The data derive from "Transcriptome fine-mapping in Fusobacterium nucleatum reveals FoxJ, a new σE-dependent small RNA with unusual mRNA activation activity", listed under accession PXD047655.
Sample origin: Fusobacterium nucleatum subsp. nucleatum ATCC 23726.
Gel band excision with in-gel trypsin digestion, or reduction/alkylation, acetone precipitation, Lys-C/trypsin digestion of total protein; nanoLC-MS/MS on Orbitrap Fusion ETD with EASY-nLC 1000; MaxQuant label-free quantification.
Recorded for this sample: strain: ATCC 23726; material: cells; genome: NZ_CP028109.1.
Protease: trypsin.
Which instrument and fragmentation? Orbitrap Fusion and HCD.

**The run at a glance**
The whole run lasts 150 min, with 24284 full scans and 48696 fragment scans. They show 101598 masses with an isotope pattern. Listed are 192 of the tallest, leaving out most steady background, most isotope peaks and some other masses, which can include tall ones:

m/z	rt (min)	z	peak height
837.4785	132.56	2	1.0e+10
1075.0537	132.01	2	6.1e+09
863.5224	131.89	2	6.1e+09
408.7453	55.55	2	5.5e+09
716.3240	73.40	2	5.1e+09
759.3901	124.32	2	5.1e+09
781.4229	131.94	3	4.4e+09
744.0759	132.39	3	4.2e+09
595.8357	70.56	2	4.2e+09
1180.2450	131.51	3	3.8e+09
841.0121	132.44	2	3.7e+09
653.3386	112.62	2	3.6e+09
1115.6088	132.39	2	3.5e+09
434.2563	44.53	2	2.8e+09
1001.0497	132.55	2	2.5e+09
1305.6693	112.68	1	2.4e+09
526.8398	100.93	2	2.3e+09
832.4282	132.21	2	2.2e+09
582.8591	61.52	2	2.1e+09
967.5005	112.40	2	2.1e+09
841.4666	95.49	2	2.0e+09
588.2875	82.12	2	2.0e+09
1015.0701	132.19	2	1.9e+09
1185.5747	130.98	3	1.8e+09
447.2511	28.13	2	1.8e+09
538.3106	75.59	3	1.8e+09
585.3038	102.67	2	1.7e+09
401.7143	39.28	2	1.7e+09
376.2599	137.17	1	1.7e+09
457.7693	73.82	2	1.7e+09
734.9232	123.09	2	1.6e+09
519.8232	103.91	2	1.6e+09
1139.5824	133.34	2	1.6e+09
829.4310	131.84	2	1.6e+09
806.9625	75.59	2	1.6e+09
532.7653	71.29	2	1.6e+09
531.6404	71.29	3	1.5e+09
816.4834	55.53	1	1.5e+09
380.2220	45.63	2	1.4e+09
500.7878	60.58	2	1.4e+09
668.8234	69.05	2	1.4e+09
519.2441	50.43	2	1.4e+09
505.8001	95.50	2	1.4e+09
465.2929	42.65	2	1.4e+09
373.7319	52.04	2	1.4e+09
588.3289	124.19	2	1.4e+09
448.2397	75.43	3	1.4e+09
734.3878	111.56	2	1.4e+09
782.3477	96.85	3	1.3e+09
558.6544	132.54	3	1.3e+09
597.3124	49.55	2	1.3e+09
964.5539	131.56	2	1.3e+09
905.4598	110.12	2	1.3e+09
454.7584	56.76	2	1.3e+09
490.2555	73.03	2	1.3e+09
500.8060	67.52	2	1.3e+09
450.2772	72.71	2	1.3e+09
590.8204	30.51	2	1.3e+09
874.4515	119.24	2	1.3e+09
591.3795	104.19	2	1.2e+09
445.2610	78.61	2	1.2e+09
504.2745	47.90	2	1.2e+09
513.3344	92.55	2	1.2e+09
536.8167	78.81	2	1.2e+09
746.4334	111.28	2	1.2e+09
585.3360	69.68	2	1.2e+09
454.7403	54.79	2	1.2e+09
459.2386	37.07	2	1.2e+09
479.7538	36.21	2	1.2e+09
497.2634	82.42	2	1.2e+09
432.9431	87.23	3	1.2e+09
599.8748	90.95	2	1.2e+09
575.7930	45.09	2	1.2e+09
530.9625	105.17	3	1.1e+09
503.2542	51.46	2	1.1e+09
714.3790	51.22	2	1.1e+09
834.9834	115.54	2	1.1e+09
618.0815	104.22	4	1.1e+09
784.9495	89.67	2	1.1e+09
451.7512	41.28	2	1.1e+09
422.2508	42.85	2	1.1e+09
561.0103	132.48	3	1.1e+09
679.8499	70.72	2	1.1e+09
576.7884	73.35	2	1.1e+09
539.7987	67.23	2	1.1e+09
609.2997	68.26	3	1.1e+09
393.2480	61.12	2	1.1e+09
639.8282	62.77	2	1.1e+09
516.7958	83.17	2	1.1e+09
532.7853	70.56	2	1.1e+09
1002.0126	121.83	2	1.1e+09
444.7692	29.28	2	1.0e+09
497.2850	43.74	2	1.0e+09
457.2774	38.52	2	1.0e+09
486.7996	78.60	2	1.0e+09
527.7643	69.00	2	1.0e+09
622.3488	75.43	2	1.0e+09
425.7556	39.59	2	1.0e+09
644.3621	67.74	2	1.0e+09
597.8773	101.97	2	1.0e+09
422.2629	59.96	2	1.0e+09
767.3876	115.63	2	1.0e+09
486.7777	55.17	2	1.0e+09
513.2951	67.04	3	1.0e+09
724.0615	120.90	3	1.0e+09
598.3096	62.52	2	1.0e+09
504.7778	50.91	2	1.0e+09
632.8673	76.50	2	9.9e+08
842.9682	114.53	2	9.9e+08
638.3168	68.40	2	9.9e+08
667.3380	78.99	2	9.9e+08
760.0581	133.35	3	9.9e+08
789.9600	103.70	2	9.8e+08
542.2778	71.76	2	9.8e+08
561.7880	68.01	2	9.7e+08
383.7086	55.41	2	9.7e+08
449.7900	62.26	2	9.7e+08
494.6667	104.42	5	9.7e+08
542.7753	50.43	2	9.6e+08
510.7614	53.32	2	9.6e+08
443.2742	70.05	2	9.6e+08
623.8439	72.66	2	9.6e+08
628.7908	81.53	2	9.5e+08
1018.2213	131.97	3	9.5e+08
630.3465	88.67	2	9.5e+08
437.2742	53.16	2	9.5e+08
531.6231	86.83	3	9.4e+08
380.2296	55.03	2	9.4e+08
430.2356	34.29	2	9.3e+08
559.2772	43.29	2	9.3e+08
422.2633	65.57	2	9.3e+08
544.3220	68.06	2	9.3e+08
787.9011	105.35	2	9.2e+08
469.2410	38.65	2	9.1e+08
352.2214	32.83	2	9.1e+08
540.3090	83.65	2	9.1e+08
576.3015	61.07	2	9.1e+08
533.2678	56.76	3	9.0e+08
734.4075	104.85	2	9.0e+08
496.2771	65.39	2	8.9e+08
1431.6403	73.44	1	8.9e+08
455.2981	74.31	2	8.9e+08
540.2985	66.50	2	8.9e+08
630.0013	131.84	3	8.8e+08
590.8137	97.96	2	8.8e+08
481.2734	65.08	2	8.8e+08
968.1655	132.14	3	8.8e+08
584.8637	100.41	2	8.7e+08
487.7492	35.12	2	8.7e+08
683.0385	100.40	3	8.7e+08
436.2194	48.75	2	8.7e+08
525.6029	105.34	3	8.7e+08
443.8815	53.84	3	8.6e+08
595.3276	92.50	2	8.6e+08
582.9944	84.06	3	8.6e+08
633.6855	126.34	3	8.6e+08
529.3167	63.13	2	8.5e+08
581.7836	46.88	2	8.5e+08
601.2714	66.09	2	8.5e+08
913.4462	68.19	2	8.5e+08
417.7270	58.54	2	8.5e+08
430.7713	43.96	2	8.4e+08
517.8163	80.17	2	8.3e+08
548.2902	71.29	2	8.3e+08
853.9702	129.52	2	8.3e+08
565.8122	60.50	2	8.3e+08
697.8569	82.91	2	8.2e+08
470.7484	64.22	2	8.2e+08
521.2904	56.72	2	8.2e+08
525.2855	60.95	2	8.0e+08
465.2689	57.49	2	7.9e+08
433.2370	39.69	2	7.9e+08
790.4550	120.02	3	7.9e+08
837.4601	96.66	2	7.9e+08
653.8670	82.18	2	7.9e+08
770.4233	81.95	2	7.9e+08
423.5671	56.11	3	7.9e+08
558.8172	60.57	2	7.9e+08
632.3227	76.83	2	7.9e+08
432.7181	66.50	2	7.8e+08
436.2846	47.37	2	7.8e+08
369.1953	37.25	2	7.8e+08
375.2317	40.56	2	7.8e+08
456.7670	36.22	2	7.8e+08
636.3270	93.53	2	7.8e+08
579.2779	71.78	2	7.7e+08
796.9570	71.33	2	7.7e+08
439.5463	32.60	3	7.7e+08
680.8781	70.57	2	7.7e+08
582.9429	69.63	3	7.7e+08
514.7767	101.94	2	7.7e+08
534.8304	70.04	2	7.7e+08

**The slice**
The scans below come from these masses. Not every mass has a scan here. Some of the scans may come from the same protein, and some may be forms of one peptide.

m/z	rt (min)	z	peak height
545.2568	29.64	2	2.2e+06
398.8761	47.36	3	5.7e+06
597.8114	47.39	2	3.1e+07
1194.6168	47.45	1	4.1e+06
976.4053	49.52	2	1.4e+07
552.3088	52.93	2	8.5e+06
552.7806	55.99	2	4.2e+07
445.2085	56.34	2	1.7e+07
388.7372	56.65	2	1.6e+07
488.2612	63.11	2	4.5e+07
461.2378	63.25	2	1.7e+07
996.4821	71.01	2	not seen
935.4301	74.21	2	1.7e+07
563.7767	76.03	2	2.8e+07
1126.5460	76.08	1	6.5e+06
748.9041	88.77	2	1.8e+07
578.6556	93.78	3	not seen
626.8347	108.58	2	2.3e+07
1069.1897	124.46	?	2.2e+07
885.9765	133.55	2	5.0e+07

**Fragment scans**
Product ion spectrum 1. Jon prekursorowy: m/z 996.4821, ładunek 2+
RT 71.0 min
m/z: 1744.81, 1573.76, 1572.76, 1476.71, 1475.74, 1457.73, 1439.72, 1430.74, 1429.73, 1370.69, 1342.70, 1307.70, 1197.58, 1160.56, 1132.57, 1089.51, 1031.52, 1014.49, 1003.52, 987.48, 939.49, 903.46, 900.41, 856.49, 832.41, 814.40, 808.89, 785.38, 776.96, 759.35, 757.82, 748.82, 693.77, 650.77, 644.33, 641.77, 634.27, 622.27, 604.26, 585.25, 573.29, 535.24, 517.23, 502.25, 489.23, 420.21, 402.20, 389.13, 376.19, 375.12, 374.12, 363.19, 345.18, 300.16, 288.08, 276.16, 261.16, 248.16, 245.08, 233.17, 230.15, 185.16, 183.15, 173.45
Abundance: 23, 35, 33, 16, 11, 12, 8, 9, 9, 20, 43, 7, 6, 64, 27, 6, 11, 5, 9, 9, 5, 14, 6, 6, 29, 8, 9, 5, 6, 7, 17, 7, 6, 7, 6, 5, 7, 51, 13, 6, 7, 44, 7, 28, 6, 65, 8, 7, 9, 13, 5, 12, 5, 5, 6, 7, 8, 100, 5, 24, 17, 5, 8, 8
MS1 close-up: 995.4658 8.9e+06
Assignment: FLDEEIRGAEPISN(+0.98)GDTK, 0.99
Source protein: MORN repeat protein (HMPREF0397_1313, D5RDM8)
Peak assignments: {"y2": 248.16, "y3": 363.19, "y4": 420.21, "y5": 535.24, "y6": 622.27, "y8": 832.41, "y11": 1089.51, "y15^2+": 808.89, "b2": 261.16, "b3": 376.19, "b5": 634.27, "b7": 903.46, "b9": 1031.52, "b10": 1160.56, "b12": 1370.69, "b13": 1457.73, "b14": 1572.76, "b16": 1744.81, "y2-H2O": 230.15, "y3-H2O": 345.18, "y4-H2O": 402.20, "y5-H2O": 517.23, "y6-H2O": 604.26, "y8-H2O": 814.40, "b9-NH3": 1014.49, "b13-H2O": 1439.72, "a2": 233.17, "a9": 1003.52, "a10": 1132.57, "a12": 1342.70, "a13": 1429.73, "p-H2O^2+": 987.48, "int(DE)": 245.08, "int(N(+0.98)GD)": 288.08, "int(DEE)": 374.12, "int(SN(+0.98)GD)": 375.12, "int(N(+0.98)GDT)": 389.13, "int(PISN(+0.98)GD)": 585.25, "a13 13C": 1430.74, "b14 13C": 1573.76}

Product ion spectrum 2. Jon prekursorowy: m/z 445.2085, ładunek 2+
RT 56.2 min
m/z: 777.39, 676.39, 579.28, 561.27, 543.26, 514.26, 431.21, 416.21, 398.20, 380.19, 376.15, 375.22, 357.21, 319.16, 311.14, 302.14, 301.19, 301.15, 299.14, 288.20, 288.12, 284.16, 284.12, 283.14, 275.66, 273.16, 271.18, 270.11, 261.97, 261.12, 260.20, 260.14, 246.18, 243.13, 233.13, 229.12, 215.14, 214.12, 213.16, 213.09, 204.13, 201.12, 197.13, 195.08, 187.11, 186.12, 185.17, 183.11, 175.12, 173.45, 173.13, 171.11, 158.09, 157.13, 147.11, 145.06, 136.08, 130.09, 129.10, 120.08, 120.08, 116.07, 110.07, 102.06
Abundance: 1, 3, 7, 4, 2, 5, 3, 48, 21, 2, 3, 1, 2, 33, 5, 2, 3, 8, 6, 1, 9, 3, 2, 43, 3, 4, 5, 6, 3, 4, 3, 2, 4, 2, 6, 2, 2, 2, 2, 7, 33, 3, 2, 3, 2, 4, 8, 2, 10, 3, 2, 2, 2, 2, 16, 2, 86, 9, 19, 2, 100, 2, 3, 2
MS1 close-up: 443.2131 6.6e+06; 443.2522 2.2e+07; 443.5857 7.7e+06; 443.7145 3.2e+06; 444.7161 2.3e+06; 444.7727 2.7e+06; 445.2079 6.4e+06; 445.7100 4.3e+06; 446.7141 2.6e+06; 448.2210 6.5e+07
Assignment: FYYPN(+0.98)GK, 0.99
Source protein: MORN repeat protein (HMPREF0397_1313, D5RDM8)
Peak assignments: {"y1": 147.11, "y2": 204.13, "y3": 319.16, "y4": 416.21, "y5": 579.28, "b2": 311.14, "y1-H2O": 129.10, "y1-NH3": 130.09, "y2-H2O": 186.12, "y2-NH3": 187.11, "y3-H2O": 301.15, "y3-NH3": 302.14, "y4-H2O": 398.20, "a2": 283.14, "int(PN(+0.98))": 213.09, "int(YP-CO)": 233.13, "int(YP)": 261.12, "int(PN(+0.98)G)": 270.11, "int(YPN(+0.98))": 376.15, "immonium F": 120.08, "immonium Y": 136.08}

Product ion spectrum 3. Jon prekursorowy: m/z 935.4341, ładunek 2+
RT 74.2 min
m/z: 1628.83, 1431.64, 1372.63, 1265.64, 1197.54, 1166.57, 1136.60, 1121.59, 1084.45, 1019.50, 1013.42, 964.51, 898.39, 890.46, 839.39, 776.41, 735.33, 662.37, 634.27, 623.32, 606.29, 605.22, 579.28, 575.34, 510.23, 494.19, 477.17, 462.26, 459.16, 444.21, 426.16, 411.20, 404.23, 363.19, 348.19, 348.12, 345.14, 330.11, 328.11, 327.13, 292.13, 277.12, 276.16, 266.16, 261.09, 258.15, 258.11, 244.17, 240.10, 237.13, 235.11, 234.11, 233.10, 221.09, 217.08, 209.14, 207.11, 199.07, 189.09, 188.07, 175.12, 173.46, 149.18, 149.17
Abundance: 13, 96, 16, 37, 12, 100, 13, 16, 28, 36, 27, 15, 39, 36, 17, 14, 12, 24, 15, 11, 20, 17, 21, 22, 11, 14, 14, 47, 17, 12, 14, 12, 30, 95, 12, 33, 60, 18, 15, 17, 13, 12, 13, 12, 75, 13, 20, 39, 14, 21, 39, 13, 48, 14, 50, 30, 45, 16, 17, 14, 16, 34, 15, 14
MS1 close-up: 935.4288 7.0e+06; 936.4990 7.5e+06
Assignment: MESEQVFENNSLVSEK, 0.99
Source protein: MORN repeat protein (HMPREF0397_1313, D5RDM8)
Peak assignments: {"y2": 276.16, "y3": 363.19, "y4": 462.26, "y5": 575.34, "y6": 662.37, "y7": 776.41, "y8": 890.46, "y9": 1019.50, "y10": 1166.57, "y11": 1265.64, "b2": 261.09, "b3": 348.12, "b4": 477.17, "b5": 605.22, "y2-H2O": 258.15, "b3-H2O": 330.11, "b4-H2O": 459.16, "a2": 233.10, "int(SEQ-H2O)": 327.13, "int(SEQ)": 345.14, "int(SEQV)": 444.21}

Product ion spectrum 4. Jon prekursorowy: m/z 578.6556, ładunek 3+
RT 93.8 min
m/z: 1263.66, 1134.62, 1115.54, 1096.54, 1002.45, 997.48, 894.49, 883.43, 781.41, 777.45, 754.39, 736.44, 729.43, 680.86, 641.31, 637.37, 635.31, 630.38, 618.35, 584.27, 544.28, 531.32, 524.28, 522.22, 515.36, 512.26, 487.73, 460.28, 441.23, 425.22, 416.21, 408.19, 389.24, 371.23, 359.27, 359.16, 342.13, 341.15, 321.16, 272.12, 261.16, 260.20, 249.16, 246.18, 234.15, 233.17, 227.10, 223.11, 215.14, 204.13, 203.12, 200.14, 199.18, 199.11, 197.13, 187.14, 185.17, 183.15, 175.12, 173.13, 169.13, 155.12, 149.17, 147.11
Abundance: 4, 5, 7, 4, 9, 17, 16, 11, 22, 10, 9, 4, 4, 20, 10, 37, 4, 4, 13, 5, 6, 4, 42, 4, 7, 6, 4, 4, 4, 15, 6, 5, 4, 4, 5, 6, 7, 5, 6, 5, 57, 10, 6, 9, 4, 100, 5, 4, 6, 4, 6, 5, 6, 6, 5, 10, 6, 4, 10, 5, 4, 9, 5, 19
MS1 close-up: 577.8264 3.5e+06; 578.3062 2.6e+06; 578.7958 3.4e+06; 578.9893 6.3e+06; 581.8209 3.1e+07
Assignment: IFLPEDNKFN(+0.98)GVLVK, 0.99
Source protein: MORN repeat protein (HMPREF0397_1313, D5RDM8)
Peak assignments: {"y1": 147.11, "y2": 246.18, "y3": 359.27, "y5": 515.36, "y6": 630.38, "y7": 777.45, "y10": 1134.62, "y11": 1263.66, "y12^2+": 680.86, "b2": 261.16, "b9-NH3^2+": 544.28, "a2": 233.17, "int(N(+0.98)GV)": 272.12, "int(PED)": 342.13, "int(PEDNK)": 584.27}

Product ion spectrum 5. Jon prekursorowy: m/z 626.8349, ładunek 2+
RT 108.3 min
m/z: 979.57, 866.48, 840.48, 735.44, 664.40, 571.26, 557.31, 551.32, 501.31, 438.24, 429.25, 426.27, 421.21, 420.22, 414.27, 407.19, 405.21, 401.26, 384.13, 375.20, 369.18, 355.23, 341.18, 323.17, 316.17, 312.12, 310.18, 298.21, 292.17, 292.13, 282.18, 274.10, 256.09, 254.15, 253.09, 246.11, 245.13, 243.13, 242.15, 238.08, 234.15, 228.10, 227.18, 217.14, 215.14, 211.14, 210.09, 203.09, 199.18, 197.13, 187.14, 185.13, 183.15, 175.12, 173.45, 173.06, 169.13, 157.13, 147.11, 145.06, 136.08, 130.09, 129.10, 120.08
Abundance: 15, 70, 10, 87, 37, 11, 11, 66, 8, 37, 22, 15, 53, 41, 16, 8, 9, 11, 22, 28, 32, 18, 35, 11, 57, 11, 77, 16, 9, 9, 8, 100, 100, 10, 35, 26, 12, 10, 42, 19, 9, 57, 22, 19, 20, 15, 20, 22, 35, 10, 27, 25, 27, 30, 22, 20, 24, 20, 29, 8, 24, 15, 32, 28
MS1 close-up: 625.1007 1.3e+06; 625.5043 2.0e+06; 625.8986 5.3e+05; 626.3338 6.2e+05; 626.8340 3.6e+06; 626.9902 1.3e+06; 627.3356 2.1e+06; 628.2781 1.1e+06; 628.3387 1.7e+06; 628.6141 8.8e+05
Assignment: DGTLMAILQYK, 0.99
Source protein: MORN repeat protein (HMPREF0397_1313, D5RDM8)
Peak assignments: {"y1": 147.11, "y2": 310.18, "y3": 438.24, "y4": 551.32, "y5": 664.40, "y6": 735.44, "y7": 866.48, "y8": 979.57, "b2": 173.06, "b3": 274.10, "y1-H2O": 129.10, "y1-NH3": 130.09, "y2-H2O": 292.17, "y3-H2O": 420.22, "y3-NH3": 421.21, "b3-H2O": 256.09, "b4-H2O": 369.18, "b6-H2O": 571.26, "a2": 145.06, "a3": 246.11, "int(AI-CO)": 157.13, "int(AI)": 185.13, "int(TL-CO)": 187.14, "int(TL-H2O)": 197.13, "int(IL-CO)": 199.18, "int(MA)": 203.09, "int(TL)": 215.14, "int(LM-CO)": 217.14, "int(IL)": 227.18, "int(LQ)": 242.15, "int(LM)": 245.13, "int(QY)": 292.13, "int(AIL)": 298.21, "int(LMA)": 316.17, "int(ILQ)": 355.23, "int(LQY)": 405.21, "int(AILQ)": 426.27, "int(LMAI)": 429.25, "immonium Y": 136.08}

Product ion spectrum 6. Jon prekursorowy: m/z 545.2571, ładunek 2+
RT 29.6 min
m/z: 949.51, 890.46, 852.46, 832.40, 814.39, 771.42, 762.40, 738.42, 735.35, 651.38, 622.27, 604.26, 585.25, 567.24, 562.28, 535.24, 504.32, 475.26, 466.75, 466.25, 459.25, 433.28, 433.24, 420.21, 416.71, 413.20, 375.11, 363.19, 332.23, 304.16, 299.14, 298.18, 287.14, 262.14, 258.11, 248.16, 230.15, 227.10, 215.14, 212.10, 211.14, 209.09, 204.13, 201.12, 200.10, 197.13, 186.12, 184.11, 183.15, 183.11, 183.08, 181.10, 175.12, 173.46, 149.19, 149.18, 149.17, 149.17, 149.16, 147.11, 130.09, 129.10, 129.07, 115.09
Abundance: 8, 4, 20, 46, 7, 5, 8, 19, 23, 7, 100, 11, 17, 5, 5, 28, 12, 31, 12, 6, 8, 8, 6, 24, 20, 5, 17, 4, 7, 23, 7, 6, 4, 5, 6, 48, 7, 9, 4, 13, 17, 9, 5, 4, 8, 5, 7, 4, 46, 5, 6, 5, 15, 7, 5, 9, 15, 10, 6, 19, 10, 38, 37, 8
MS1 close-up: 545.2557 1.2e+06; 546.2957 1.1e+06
Compared with scan 1, the neutral mass is about 902.45 Da lighter. Shared peaks include that scan's y2, y3, y4, y5, y6 and y8. Moved by the same mass: that scan's b9 to 129.07 (b2 here), b10 to 258.11 (b3 here).
Assignment: GAEPISN(+0.98)GDTK, 0.99
Source protein: MORN repeat protein (HMPREF0397_1313, D5RDM8)
Peak assignments: {"y1": 147.11, "y2": 248.16, "y3": 363.19, "y4": 420.21, "y5": 535.24, "y6": 622.27, "y7": 735.35, "y8": 832.40, "y8^2+": 416.71, "b2": 129.07, "b3": 258.11, "y1-H2O": 129.10, "y1-NH3": 130.09, "y2-H2O": 230.15, "y6-H2O": 604.26, "y8-H2O": 814.39, "int(IS-H2O)": 183.11, "int(PI-CO)": 183.15, "int(IS)": 201.12, "int(EP-H2O)": 209.09, "int(PI)": 211.14, "int(EP)": 227.10, "int(PIS)": 298.18, "int(SN(+0.98)GD)": 375.11, "int(PISN(+0.98))": 413.20, "int(PISN(+0.98)GD)": 585.25}

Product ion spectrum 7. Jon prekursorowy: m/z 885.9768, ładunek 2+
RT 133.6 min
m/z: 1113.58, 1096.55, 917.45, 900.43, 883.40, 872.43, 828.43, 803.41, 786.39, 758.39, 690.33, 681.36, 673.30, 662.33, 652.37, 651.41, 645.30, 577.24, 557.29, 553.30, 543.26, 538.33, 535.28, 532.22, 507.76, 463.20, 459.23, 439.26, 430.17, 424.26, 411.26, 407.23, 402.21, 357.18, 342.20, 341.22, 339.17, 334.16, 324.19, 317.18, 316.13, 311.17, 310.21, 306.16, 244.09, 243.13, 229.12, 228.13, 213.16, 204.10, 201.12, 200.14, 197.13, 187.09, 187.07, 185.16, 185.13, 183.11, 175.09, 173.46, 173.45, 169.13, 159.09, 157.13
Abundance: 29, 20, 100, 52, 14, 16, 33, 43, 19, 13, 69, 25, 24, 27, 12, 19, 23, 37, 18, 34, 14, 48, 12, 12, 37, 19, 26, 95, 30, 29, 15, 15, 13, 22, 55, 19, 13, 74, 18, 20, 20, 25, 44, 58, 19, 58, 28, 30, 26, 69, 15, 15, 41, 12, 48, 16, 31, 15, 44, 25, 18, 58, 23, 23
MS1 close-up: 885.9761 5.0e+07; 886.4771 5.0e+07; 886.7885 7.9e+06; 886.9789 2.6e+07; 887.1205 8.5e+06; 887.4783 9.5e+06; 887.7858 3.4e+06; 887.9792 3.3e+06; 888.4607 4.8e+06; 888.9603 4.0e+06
Assignment: FWENILNPVLEVLAN, 0.98
Source protein: MORN repeat protein (HMPREF0397_1313, D5RDM8)
Peak assignments: {"y2": 204.10, "y3": 317.18, "b2": 334.16, "b3": 463.20, "b4": 577.24, "b5": 690.33, "b6": 803.41, "b7": 917.45, "b9": 1113.58, "y2-NH3": 187.07, "b5-NH3": 673.30, "b6-NH3": 786.39, "b7-NH3": 900.43, "b9-NH3": 1096.55, "a2": 306.16, "a5": 662.33, "int(PVL)": 310.21, "int(NPV)": 311.17, "int(VLE-H2O)": 324.19, "int(ENI-H2O)": 339.17, "int(NIL)": 341.22, "int(VLE)": 342.20, "int(ENI)": 357.18, "int(LNPV)": 424.26, "int(WEN)": 430.17, "int(PVLE)": 439.26, "int(PVLEV)": 538.33, "int(WENI)": 543.26, "int(PVLEVL)": 651.41, "immonium W": 159.09}

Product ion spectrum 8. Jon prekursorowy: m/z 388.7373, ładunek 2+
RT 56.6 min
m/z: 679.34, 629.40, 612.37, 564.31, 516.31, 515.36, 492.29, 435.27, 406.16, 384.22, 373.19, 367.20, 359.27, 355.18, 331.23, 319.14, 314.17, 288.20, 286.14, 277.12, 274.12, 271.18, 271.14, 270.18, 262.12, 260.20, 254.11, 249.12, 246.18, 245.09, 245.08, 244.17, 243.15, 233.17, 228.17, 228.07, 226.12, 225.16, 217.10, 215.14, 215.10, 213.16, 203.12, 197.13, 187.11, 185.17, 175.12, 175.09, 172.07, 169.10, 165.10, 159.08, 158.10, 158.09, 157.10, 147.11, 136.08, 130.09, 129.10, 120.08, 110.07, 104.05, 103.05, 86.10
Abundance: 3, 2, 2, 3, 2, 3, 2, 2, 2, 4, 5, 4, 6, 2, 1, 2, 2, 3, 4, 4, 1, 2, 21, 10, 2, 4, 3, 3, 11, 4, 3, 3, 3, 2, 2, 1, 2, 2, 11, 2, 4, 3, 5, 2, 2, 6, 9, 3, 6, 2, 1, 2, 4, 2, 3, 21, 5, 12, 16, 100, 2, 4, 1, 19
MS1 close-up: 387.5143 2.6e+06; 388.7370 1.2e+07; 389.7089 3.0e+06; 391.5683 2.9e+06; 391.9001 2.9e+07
Against scan 4, this peptide measures about 957.48 Da lighter. The peaks in common include scan 4's y1, y2, y3 and y5.
Assignment: FNGVLVK, 0.99
Source protein: MORN repeat protein (HMPREF0397_1313, D5RDM8)
Peak assignments: {"y1": 147.11, "y2": 246.18, "y3": 359.27, "y5": 515.36, "y6": 629.40, "b2": 262.12, "b3": 319.14, "y1-H2O": 129.10, "y1-NH3": 130.09, "y2-H2O": 228.17, "y6-NH3": 612.37, "b2-NH3": 245.09, "int(GV)": 157.10, "int(NG)": 172.07, "int(VL-CO)": 185.17, "int(VL)": 213.16, "int(GVL)": 270.18, "int(NGV)": 271.14, "int(NGVL)": 384.22, "immonium L/I": 86.10, "immonium F": 120.08}

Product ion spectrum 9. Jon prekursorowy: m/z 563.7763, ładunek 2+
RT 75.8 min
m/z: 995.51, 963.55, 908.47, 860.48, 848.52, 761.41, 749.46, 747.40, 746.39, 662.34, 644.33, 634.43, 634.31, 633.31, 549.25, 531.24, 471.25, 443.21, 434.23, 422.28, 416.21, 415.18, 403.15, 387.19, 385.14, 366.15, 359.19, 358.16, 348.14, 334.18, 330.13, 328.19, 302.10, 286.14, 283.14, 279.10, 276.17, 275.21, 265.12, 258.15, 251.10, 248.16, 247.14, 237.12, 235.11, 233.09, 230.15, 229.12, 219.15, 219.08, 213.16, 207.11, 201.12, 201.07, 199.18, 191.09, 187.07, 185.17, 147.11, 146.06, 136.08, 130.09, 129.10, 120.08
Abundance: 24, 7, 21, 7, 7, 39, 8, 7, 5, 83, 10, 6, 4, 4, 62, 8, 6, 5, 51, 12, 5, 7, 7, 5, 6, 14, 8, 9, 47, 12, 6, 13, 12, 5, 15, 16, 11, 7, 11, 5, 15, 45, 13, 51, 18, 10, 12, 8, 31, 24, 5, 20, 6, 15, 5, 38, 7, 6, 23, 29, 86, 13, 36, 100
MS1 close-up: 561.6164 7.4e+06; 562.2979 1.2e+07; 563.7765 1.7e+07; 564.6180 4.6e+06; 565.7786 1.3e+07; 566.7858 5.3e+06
Assignment: MSFVLDGETK, 0.99
Source protein: MORN repeat protein (HMPREF0397_1313, D5RDM8)
Peak assignments: {"y1": 147.11, "y2": 248.16, "y4": 434.23, "y5": 549.25, "y6": 662.34, "y7": 761.41, "y8": 908.47, "y9": 995.51, "b2": 219.08, "b3": 366.15, "y1-H2O": 129.10, "y1-NH3": 130.09, "y2-H2O": 230.15, "y3-H2O": 359.19, "y4-H2O": 416.21, "y5-H2O": 531.24, "y6-H2O": 644.33, "b2-H2O": 201.07, "b3-H2O": 348.14, "a2": 191.09, "int(VL-CO)": 185.17, "int(GE)": 187.07, "int(LD-CO)": 201.12, "int(SF-CO)": 207.11, "int(VL)": 213.16, "int(FV-CO)": 219.15, "int(LD)": 229.12, "int(SF)": 235.11, "int(FV)": 247.14, "int(LDG)": 286.14, "int(DGE)": 302.10, "int(VLD)": 328.19, "int(SFV)": 334.18, "int(DGET)": 403.15, "int(LDGE)": 415.18, "immonium F": 120.08}

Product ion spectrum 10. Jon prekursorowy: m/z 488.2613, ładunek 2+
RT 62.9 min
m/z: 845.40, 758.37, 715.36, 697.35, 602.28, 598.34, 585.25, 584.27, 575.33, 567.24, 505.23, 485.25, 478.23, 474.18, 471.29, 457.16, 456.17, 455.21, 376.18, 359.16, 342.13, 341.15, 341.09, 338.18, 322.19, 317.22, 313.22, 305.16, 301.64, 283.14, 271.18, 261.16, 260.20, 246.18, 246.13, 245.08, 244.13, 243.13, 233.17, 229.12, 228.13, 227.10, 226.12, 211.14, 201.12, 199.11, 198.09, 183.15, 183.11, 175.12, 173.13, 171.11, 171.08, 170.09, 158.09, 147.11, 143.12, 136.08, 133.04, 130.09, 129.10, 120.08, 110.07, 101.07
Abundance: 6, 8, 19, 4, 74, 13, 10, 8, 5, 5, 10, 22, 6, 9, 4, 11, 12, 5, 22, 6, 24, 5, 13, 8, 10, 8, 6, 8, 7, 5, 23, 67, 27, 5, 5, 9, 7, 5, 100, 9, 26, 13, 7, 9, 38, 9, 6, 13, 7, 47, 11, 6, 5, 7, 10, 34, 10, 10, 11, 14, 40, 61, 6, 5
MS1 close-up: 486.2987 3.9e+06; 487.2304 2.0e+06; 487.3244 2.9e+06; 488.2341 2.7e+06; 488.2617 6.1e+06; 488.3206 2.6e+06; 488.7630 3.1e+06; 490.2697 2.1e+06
Compared with scan 4, the neutral mass is about 758.44 Da lighter. Recurring here: scan 4's b2 and y1. Moved by the same mass, divided by the ion's charge: scan 4's y10 to 376.18 (y3 here), y11 to 505.23 (y4 here), y12^2+ to 301.64 (y5^2+ here).
Assignment: IFLPEDNK, 0.99
Source protein: MORN repeat protein (HMPREF0397_1313, D5RDM8)
Peak assignments: {"y1": 147.11, "y3": 376.18, "y4": 505.23, "y5": 602.28, "y5^2+": 301.64, "b2": 261.16, "b4": 471.29, "b6": 715.36, "y1-H2O": 129.10, "y1-NH3": 130.09, "y2-NH3": 244.13, "y3-NH3": 359.16, "y5-H2O": 584.27, "y5-NH3": 585.25, "y7-NH3": 845.40, "b6-H2O": 697.35, "a2": 233.17, "int(LP-CO)": 183.15, "int(PE-CO)": 199.11, "int(LP)": 211.14, "int(PE)": 227.10, "int(ED)": 245.08, "int(PED)": 342.13, "int(LPED)": 455.21, "int(PEDN)": 456.17, "immonium F": 120.08}

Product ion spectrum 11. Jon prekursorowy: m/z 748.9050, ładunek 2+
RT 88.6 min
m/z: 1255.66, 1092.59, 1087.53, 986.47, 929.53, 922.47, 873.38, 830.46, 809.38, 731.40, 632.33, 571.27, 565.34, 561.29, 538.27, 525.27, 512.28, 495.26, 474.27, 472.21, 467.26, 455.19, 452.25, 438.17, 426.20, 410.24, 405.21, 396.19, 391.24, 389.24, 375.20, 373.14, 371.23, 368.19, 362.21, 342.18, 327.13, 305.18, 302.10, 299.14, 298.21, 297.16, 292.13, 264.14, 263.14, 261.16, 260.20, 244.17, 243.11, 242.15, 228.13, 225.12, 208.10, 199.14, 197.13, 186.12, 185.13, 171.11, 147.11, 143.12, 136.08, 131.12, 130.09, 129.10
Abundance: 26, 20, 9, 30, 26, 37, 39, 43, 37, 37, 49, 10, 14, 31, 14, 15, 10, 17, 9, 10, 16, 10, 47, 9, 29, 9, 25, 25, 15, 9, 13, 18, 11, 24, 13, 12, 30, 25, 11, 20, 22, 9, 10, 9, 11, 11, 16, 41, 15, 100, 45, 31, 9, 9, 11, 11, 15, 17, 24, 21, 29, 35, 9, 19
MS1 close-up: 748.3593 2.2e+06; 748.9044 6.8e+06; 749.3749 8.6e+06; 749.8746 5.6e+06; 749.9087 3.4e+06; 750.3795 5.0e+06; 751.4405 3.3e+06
Assignment: IQYYVVVAGDEIK, 0.99
Source protein: MORN repeat protein (HMPREF0397_1313, D5RDM8)
Peak assignments: {"y1": 147.11, "y2": 260.20, "y3": 389.24, "y5": 561.29, "y6": 632.33, "y7": 731.40, "y8": 830.46, "y9": 929.53, "y10": 1092.59, "y11": 1255.66, "b2": 242.15, "b3": 405.21, "y1-H2O": 129.10, "y1-NH3": 130.09, "y3-H2O": 371.23, "b2-NH3": 225.12, "int(VAG)": 228.13, "int(VVV)": 298.21, "int(GDE)": 302.10, "int(YVV)": 362.21, "int(AGDE)": 373.14, "int(YYV)": 426.20, "int(QYY)": 455.19, "int(YYVV)": 525.27, "immonium Y": 136.08}

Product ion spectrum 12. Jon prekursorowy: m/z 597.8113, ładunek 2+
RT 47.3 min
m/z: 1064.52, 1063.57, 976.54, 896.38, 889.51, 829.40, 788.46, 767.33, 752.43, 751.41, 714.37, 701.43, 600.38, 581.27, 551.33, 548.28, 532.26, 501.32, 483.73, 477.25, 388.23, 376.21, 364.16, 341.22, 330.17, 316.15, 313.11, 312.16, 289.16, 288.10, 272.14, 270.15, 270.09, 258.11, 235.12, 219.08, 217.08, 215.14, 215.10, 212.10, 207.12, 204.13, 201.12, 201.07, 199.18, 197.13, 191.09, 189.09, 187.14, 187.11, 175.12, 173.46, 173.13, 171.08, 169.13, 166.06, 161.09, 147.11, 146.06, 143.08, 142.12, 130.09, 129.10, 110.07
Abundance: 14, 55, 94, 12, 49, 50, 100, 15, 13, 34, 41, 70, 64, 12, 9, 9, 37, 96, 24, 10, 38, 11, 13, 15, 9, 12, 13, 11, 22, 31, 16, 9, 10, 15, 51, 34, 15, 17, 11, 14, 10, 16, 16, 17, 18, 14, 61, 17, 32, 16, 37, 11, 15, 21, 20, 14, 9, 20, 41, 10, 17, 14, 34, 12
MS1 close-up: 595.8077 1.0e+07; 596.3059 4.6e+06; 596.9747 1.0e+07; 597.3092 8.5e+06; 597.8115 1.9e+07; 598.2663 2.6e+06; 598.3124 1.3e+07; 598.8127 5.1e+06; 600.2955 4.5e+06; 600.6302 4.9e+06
Assignment: MSSTSTVIVNR, 0.99
Source protein: MORN repeat protein (HMPREF0397_1313, D5RDM8)
Peak assignments: {"y1": 175.12, "y2": 289.16, "y3": 388.23, "y4": 501.32, "y5": 600.38, "y6": 701.43, "y7": 788.46, "y8": 889.51, "y9": 976.54, "y10": 1063.57, "b2": 219.08, "y2-NH3": 272.14, "b2-H2O": 201.07, "b3-H2O": 288.10, "a2": 191.09, "int(ST-CO)": 161.09, "int(ST-H2O)": 171.08, "int(TV-CO)": 173.13, "int(ST)": 189.09, "int(TV)": 201.12}

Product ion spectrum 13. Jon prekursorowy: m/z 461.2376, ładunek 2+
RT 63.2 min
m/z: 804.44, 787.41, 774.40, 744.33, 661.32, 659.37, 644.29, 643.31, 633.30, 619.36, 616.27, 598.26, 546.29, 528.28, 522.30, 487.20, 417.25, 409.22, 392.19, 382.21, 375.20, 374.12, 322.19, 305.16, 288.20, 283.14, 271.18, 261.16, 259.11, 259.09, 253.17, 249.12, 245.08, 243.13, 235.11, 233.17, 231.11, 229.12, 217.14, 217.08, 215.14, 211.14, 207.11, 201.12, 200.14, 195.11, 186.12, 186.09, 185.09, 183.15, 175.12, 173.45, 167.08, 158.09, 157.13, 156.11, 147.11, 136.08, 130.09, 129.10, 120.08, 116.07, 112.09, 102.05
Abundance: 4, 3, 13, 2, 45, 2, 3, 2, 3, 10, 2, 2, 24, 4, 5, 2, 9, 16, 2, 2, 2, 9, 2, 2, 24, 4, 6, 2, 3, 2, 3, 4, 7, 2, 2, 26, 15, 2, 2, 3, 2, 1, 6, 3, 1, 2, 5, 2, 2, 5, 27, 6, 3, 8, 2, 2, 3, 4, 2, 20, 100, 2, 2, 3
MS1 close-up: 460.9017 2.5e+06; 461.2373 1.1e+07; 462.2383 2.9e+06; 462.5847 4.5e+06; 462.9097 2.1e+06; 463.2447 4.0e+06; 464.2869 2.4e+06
Assignment: FLDEEIR, 0.99
Source protein: MORN repeat protein (HMPREF0397_1313, D5RDM8)
Peak assignments: {"y1": 175.12, "y2": 288.20, "y3": 417.25, "y4": 546.29, "y5": 661.32, "y6": 774.40, "b2": 261.16, "y1-NH3": 158.09, "y2-NH3": 271.18, "y4-H2O": 528.28, "y5-H2O": 643.31, "y5-NH3": 644.29, "a2": 233.17, "int(LD-CO)": 201.12, "int(EI-CO)": 215.14, "int(DE-CO)": 217.08, "int(LD)": 229.12, "int(EI)": 243.13, "int(DE)": 245.08, "int(EE)": 259.09, "int(DEE)": 374.12, "int(LDEE)": 487.20, "immonium E": 102.05, "immonium R-NH3": 112.09, "immonium F": 120.08}
Further peaks fit a co-eluting peptide: EFDGKGQPISFR (3+, m/z 460.90): y2 322.19, y3 409.22, y4 522.30, y5 619.36, y7 804.44

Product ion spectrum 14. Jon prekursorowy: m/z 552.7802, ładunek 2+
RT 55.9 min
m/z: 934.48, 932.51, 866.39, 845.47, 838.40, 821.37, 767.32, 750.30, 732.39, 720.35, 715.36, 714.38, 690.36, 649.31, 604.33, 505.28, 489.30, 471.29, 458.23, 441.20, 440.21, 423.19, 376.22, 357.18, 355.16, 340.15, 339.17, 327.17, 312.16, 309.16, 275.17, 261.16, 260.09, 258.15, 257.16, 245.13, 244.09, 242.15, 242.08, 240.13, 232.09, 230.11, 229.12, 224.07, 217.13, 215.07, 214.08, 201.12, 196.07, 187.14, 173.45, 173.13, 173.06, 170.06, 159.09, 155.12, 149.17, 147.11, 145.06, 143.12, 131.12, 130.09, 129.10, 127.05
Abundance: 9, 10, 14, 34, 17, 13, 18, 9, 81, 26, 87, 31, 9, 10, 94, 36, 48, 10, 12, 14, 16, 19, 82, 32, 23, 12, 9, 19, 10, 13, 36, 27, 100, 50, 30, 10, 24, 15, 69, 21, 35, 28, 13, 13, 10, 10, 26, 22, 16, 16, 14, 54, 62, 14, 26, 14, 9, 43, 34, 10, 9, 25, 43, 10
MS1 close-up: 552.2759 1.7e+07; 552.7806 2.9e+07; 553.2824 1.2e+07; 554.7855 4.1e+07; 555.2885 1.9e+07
Assignment: DGSLQDLTQK, 0.99
Source protein: MORN repeat protein (HMPREF0397_1313, D5RDM8)
Peak assignments: {"y1": 147.11, "y2": 275.17, "y3": 376.22, "y4": 489.30, "y5": 604.33, "y6": 732.39, "y7": 845.47, "y8": 932.51, "b2": 173.06, "b3": 260.09, "y1-H2O": 129.10, "y1-NH3": 130.09, "y2-H2O": 257.16, "y2-NH3": 258.15, "y4-H2O": 471.29, "y6-H2O": 714.38, "y6-NH3": 715.36, "b3-H2O": 242.08, "b4-H2O": 355.16, "a2": 145.06, "a3": 232.09, "int(SL-CO)": 173.13, "int(SL)": 201.12, "int(DL)": 229.12, "int(TQ)": 230.11, "int(LQ)": 242.15, "int(QD)": 244.09, "int(LQD)": 357.18, "int(QDLT)": 458.23}

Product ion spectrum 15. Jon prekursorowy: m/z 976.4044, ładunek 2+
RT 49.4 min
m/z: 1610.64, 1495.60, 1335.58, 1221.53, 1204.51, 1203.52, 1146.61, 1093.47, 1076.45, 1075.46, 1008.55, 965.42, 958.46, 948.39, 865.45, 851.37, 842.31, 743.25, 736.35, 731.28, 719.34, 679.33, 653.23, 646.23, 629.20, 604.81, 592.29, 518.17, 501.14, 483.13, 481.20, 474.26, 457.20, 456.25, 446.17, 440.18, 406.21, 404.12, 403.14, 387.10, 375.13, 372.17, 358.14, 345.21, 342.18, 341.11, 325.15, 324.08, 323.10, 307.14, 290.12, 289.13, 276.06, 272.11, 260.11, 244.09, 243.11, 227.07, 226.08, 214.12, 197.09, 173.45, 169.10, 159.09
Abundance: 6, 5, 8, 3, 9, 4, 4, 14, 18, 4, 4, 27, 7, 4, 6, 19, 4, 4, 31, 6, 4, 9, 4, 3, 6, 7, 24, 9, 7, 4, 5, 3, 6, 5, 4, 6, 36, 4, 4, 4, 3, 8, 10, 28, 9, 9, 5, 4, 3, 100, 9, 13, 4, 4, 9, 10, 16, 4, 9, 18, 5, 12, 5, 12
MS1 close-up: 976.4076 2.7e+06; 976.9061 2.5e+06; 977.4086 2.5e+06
Assignment: VNQDC(+57.02)NQQNDGSWVC(+57.02)K, 0.99
Source protein: MORN repeat protein (HMPREF0397_1313, D5RDM8)
Peak assignments: {"y2": 307.14, "y3": 406.21, "y4": 592.29, "y5": 679.33, "y6": 736.35, "y7": 851.37, "y8": 965.42, "y9": 1093.47, "y10": 1221.53, "y11": 1335.58, "y12": 1495.60, "y13": 1610.64, "b2": 214.12, "b3": 342.18, "b4": 457.20, "b6": 731.28, "y2-H2O": 289.13, "y2-NH3": 290.12, "y8-NH3": 948.39, "y9-H2O": 1075.46, "y9-NH3": 1076.45, "y10-H2O": 1203.52, "y10-NH3": 1204.51, "b2-NH3": 197.09, "b3-NH3": 325.15, "b4-NH3": 440.18, "b7-NH3": 842.31, "int(NQ)": 243.11, "int(QD)": 244.09, "int(VC(+57.02))": 260.11, "int(DC(+57.02))": 276.06, "int(NQD)": 358.14, "int(C(+57.02)NQ)": 403.14, "int(QDC(+57.02))": 404.12, "int(NQDC(+57.02))": 518.17, "immonium W": 159.09}

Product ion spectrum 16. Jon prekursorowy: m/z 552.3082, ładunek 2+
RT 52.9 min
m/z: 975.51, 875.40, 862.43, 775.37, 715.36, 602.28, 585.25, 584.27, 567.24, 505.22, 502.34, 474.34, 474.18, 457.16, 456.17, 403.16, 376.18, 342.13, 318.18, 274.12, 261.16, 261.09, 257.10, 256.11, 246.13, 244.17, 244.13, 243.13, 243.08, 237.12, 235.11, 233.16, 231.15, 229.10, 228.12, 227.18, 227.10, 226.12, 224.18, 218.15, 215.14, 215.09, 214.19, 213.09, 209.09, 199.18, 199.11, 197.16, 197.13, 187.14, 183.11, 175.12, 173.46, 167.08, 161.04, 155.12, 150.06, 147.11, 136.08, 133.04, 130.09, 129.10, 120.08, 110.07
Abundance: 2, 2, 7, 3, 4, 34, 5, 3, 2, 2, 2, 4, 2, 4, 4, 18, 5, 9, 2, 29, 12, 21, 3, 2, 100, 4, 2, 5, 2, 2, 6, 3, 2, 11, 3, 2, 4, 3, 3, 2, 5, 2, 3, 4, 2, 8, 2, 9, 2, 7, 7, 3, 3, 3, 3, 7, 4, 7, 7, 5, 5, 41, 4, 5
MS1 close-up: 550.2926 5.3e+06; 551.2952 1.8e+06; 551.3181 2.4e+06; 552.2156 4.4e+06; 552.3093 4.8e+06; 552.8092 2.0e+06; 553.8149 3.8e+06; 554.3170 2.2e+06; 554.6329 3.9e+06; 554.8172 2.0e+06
Relative to scan 10, the neutral mass is about 128.09 Da heavier. Recurring here: scan 10's y1, y3, y4 and y5.
Assignment: KIFLPEDNK, 0.99
Source protein: MORN repeat protein (HMPREF0397_1313, D5RDM8)
Peak assignments: {"y1": 147.11, "y2": 261.16, "y3": 376.18, "y4": 505.22, "y5": 602.28, "y6": 715.36, "y7": 862.43, "y8": 975.51, "b4": 502.34, "y1-H2O": 129.10, "y1-NH3": 130.09, "y2-NH3": 244.13, "y5-H2O": 584.27, "y5-NH3": 585.25, "b2-H2O": 224.18, "a2": 214.19, "a4": 474.34, "int(PED)": 342.13, "int(PEDN)": 456.17, "immonium F": 120.08}

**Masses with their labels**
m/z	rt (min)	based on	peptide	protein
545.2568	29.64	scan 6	GAEPISN(+0.98)GDTK	MORN repeat protein (D5RDM8)
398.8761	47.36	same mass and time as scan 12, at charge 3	MSSTSTVIVNR	MORN repeat protein (D5RDM8)
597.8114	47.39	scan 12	MSSTSTVIVNR	MORN repeat protein (D5RDM8)
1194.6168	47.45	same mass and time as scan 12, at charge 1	MSSTSTVIVNR	MORN repeat protein (D5RDM8)
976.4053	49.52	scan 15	VNQDC(+57.02)NQQNDGSWVC(+57.02)K	MORN repeat protein (D5RDM8)
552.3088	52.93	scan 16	KIFLPEDNK	MORN repeat protein (D5RDM8)
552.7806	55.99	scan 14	DGSLQDLTQK	MORN repeat protein (D5RDM8)
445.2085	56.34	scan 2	FYYPN(+0.98)GK	MORN repeat protein (D5RDM8)
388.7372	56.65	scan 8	FNGVLVK	MORN repeat protein (D5RDM8)
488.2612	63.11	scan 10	IFLPEDNK	MORN repeat protein (D5RDM8)
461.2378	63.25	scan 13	FLDEEIR	MORN repeat protein (D5RDM8)
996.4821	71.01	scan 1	FLDEEIRGAEPISN(+0.98)GDTK	MORN repeat protein (D5RDM8)
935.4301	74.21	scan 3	MESEQVFENNSLVSEK	MORN repeat protein (D5RDM8)
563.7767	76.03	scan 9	MSFVLDGETK	MORN repeat protein (D5RDM8)
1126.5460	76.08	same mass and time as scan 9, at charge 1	MSFVLDGETK	MORN repeat protein (D5RDM8)
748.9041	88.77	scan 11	IQYYVVVAGDEIK	MORN repeat protein (D5RDM8)
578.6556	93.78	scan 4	IFLPEDNKFN(+0.98)GVLVK	MORN repeat protein (D5RDM8)
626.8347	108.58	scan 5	DGTLMAILQYK	MORN repeat protein (D5RDM8)
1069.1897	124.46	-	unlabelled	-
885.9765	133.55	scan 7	FWENILNPVLEVLAN	MORN repeat protein (D5RDM8)

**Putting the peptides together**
- Scans 1, 2, 3, 4, 5, 6, 7, 8, 9, 10, 11, 12, 13, 14, 15 and 16: 16 peptides of MORN repeat protein (HMPREF0397_1313, D5RDM8). These scans cover residues 56-71, 125-140, 172-182, 191-200, 205-245, 262-277 and 285-317 of its 317 residues.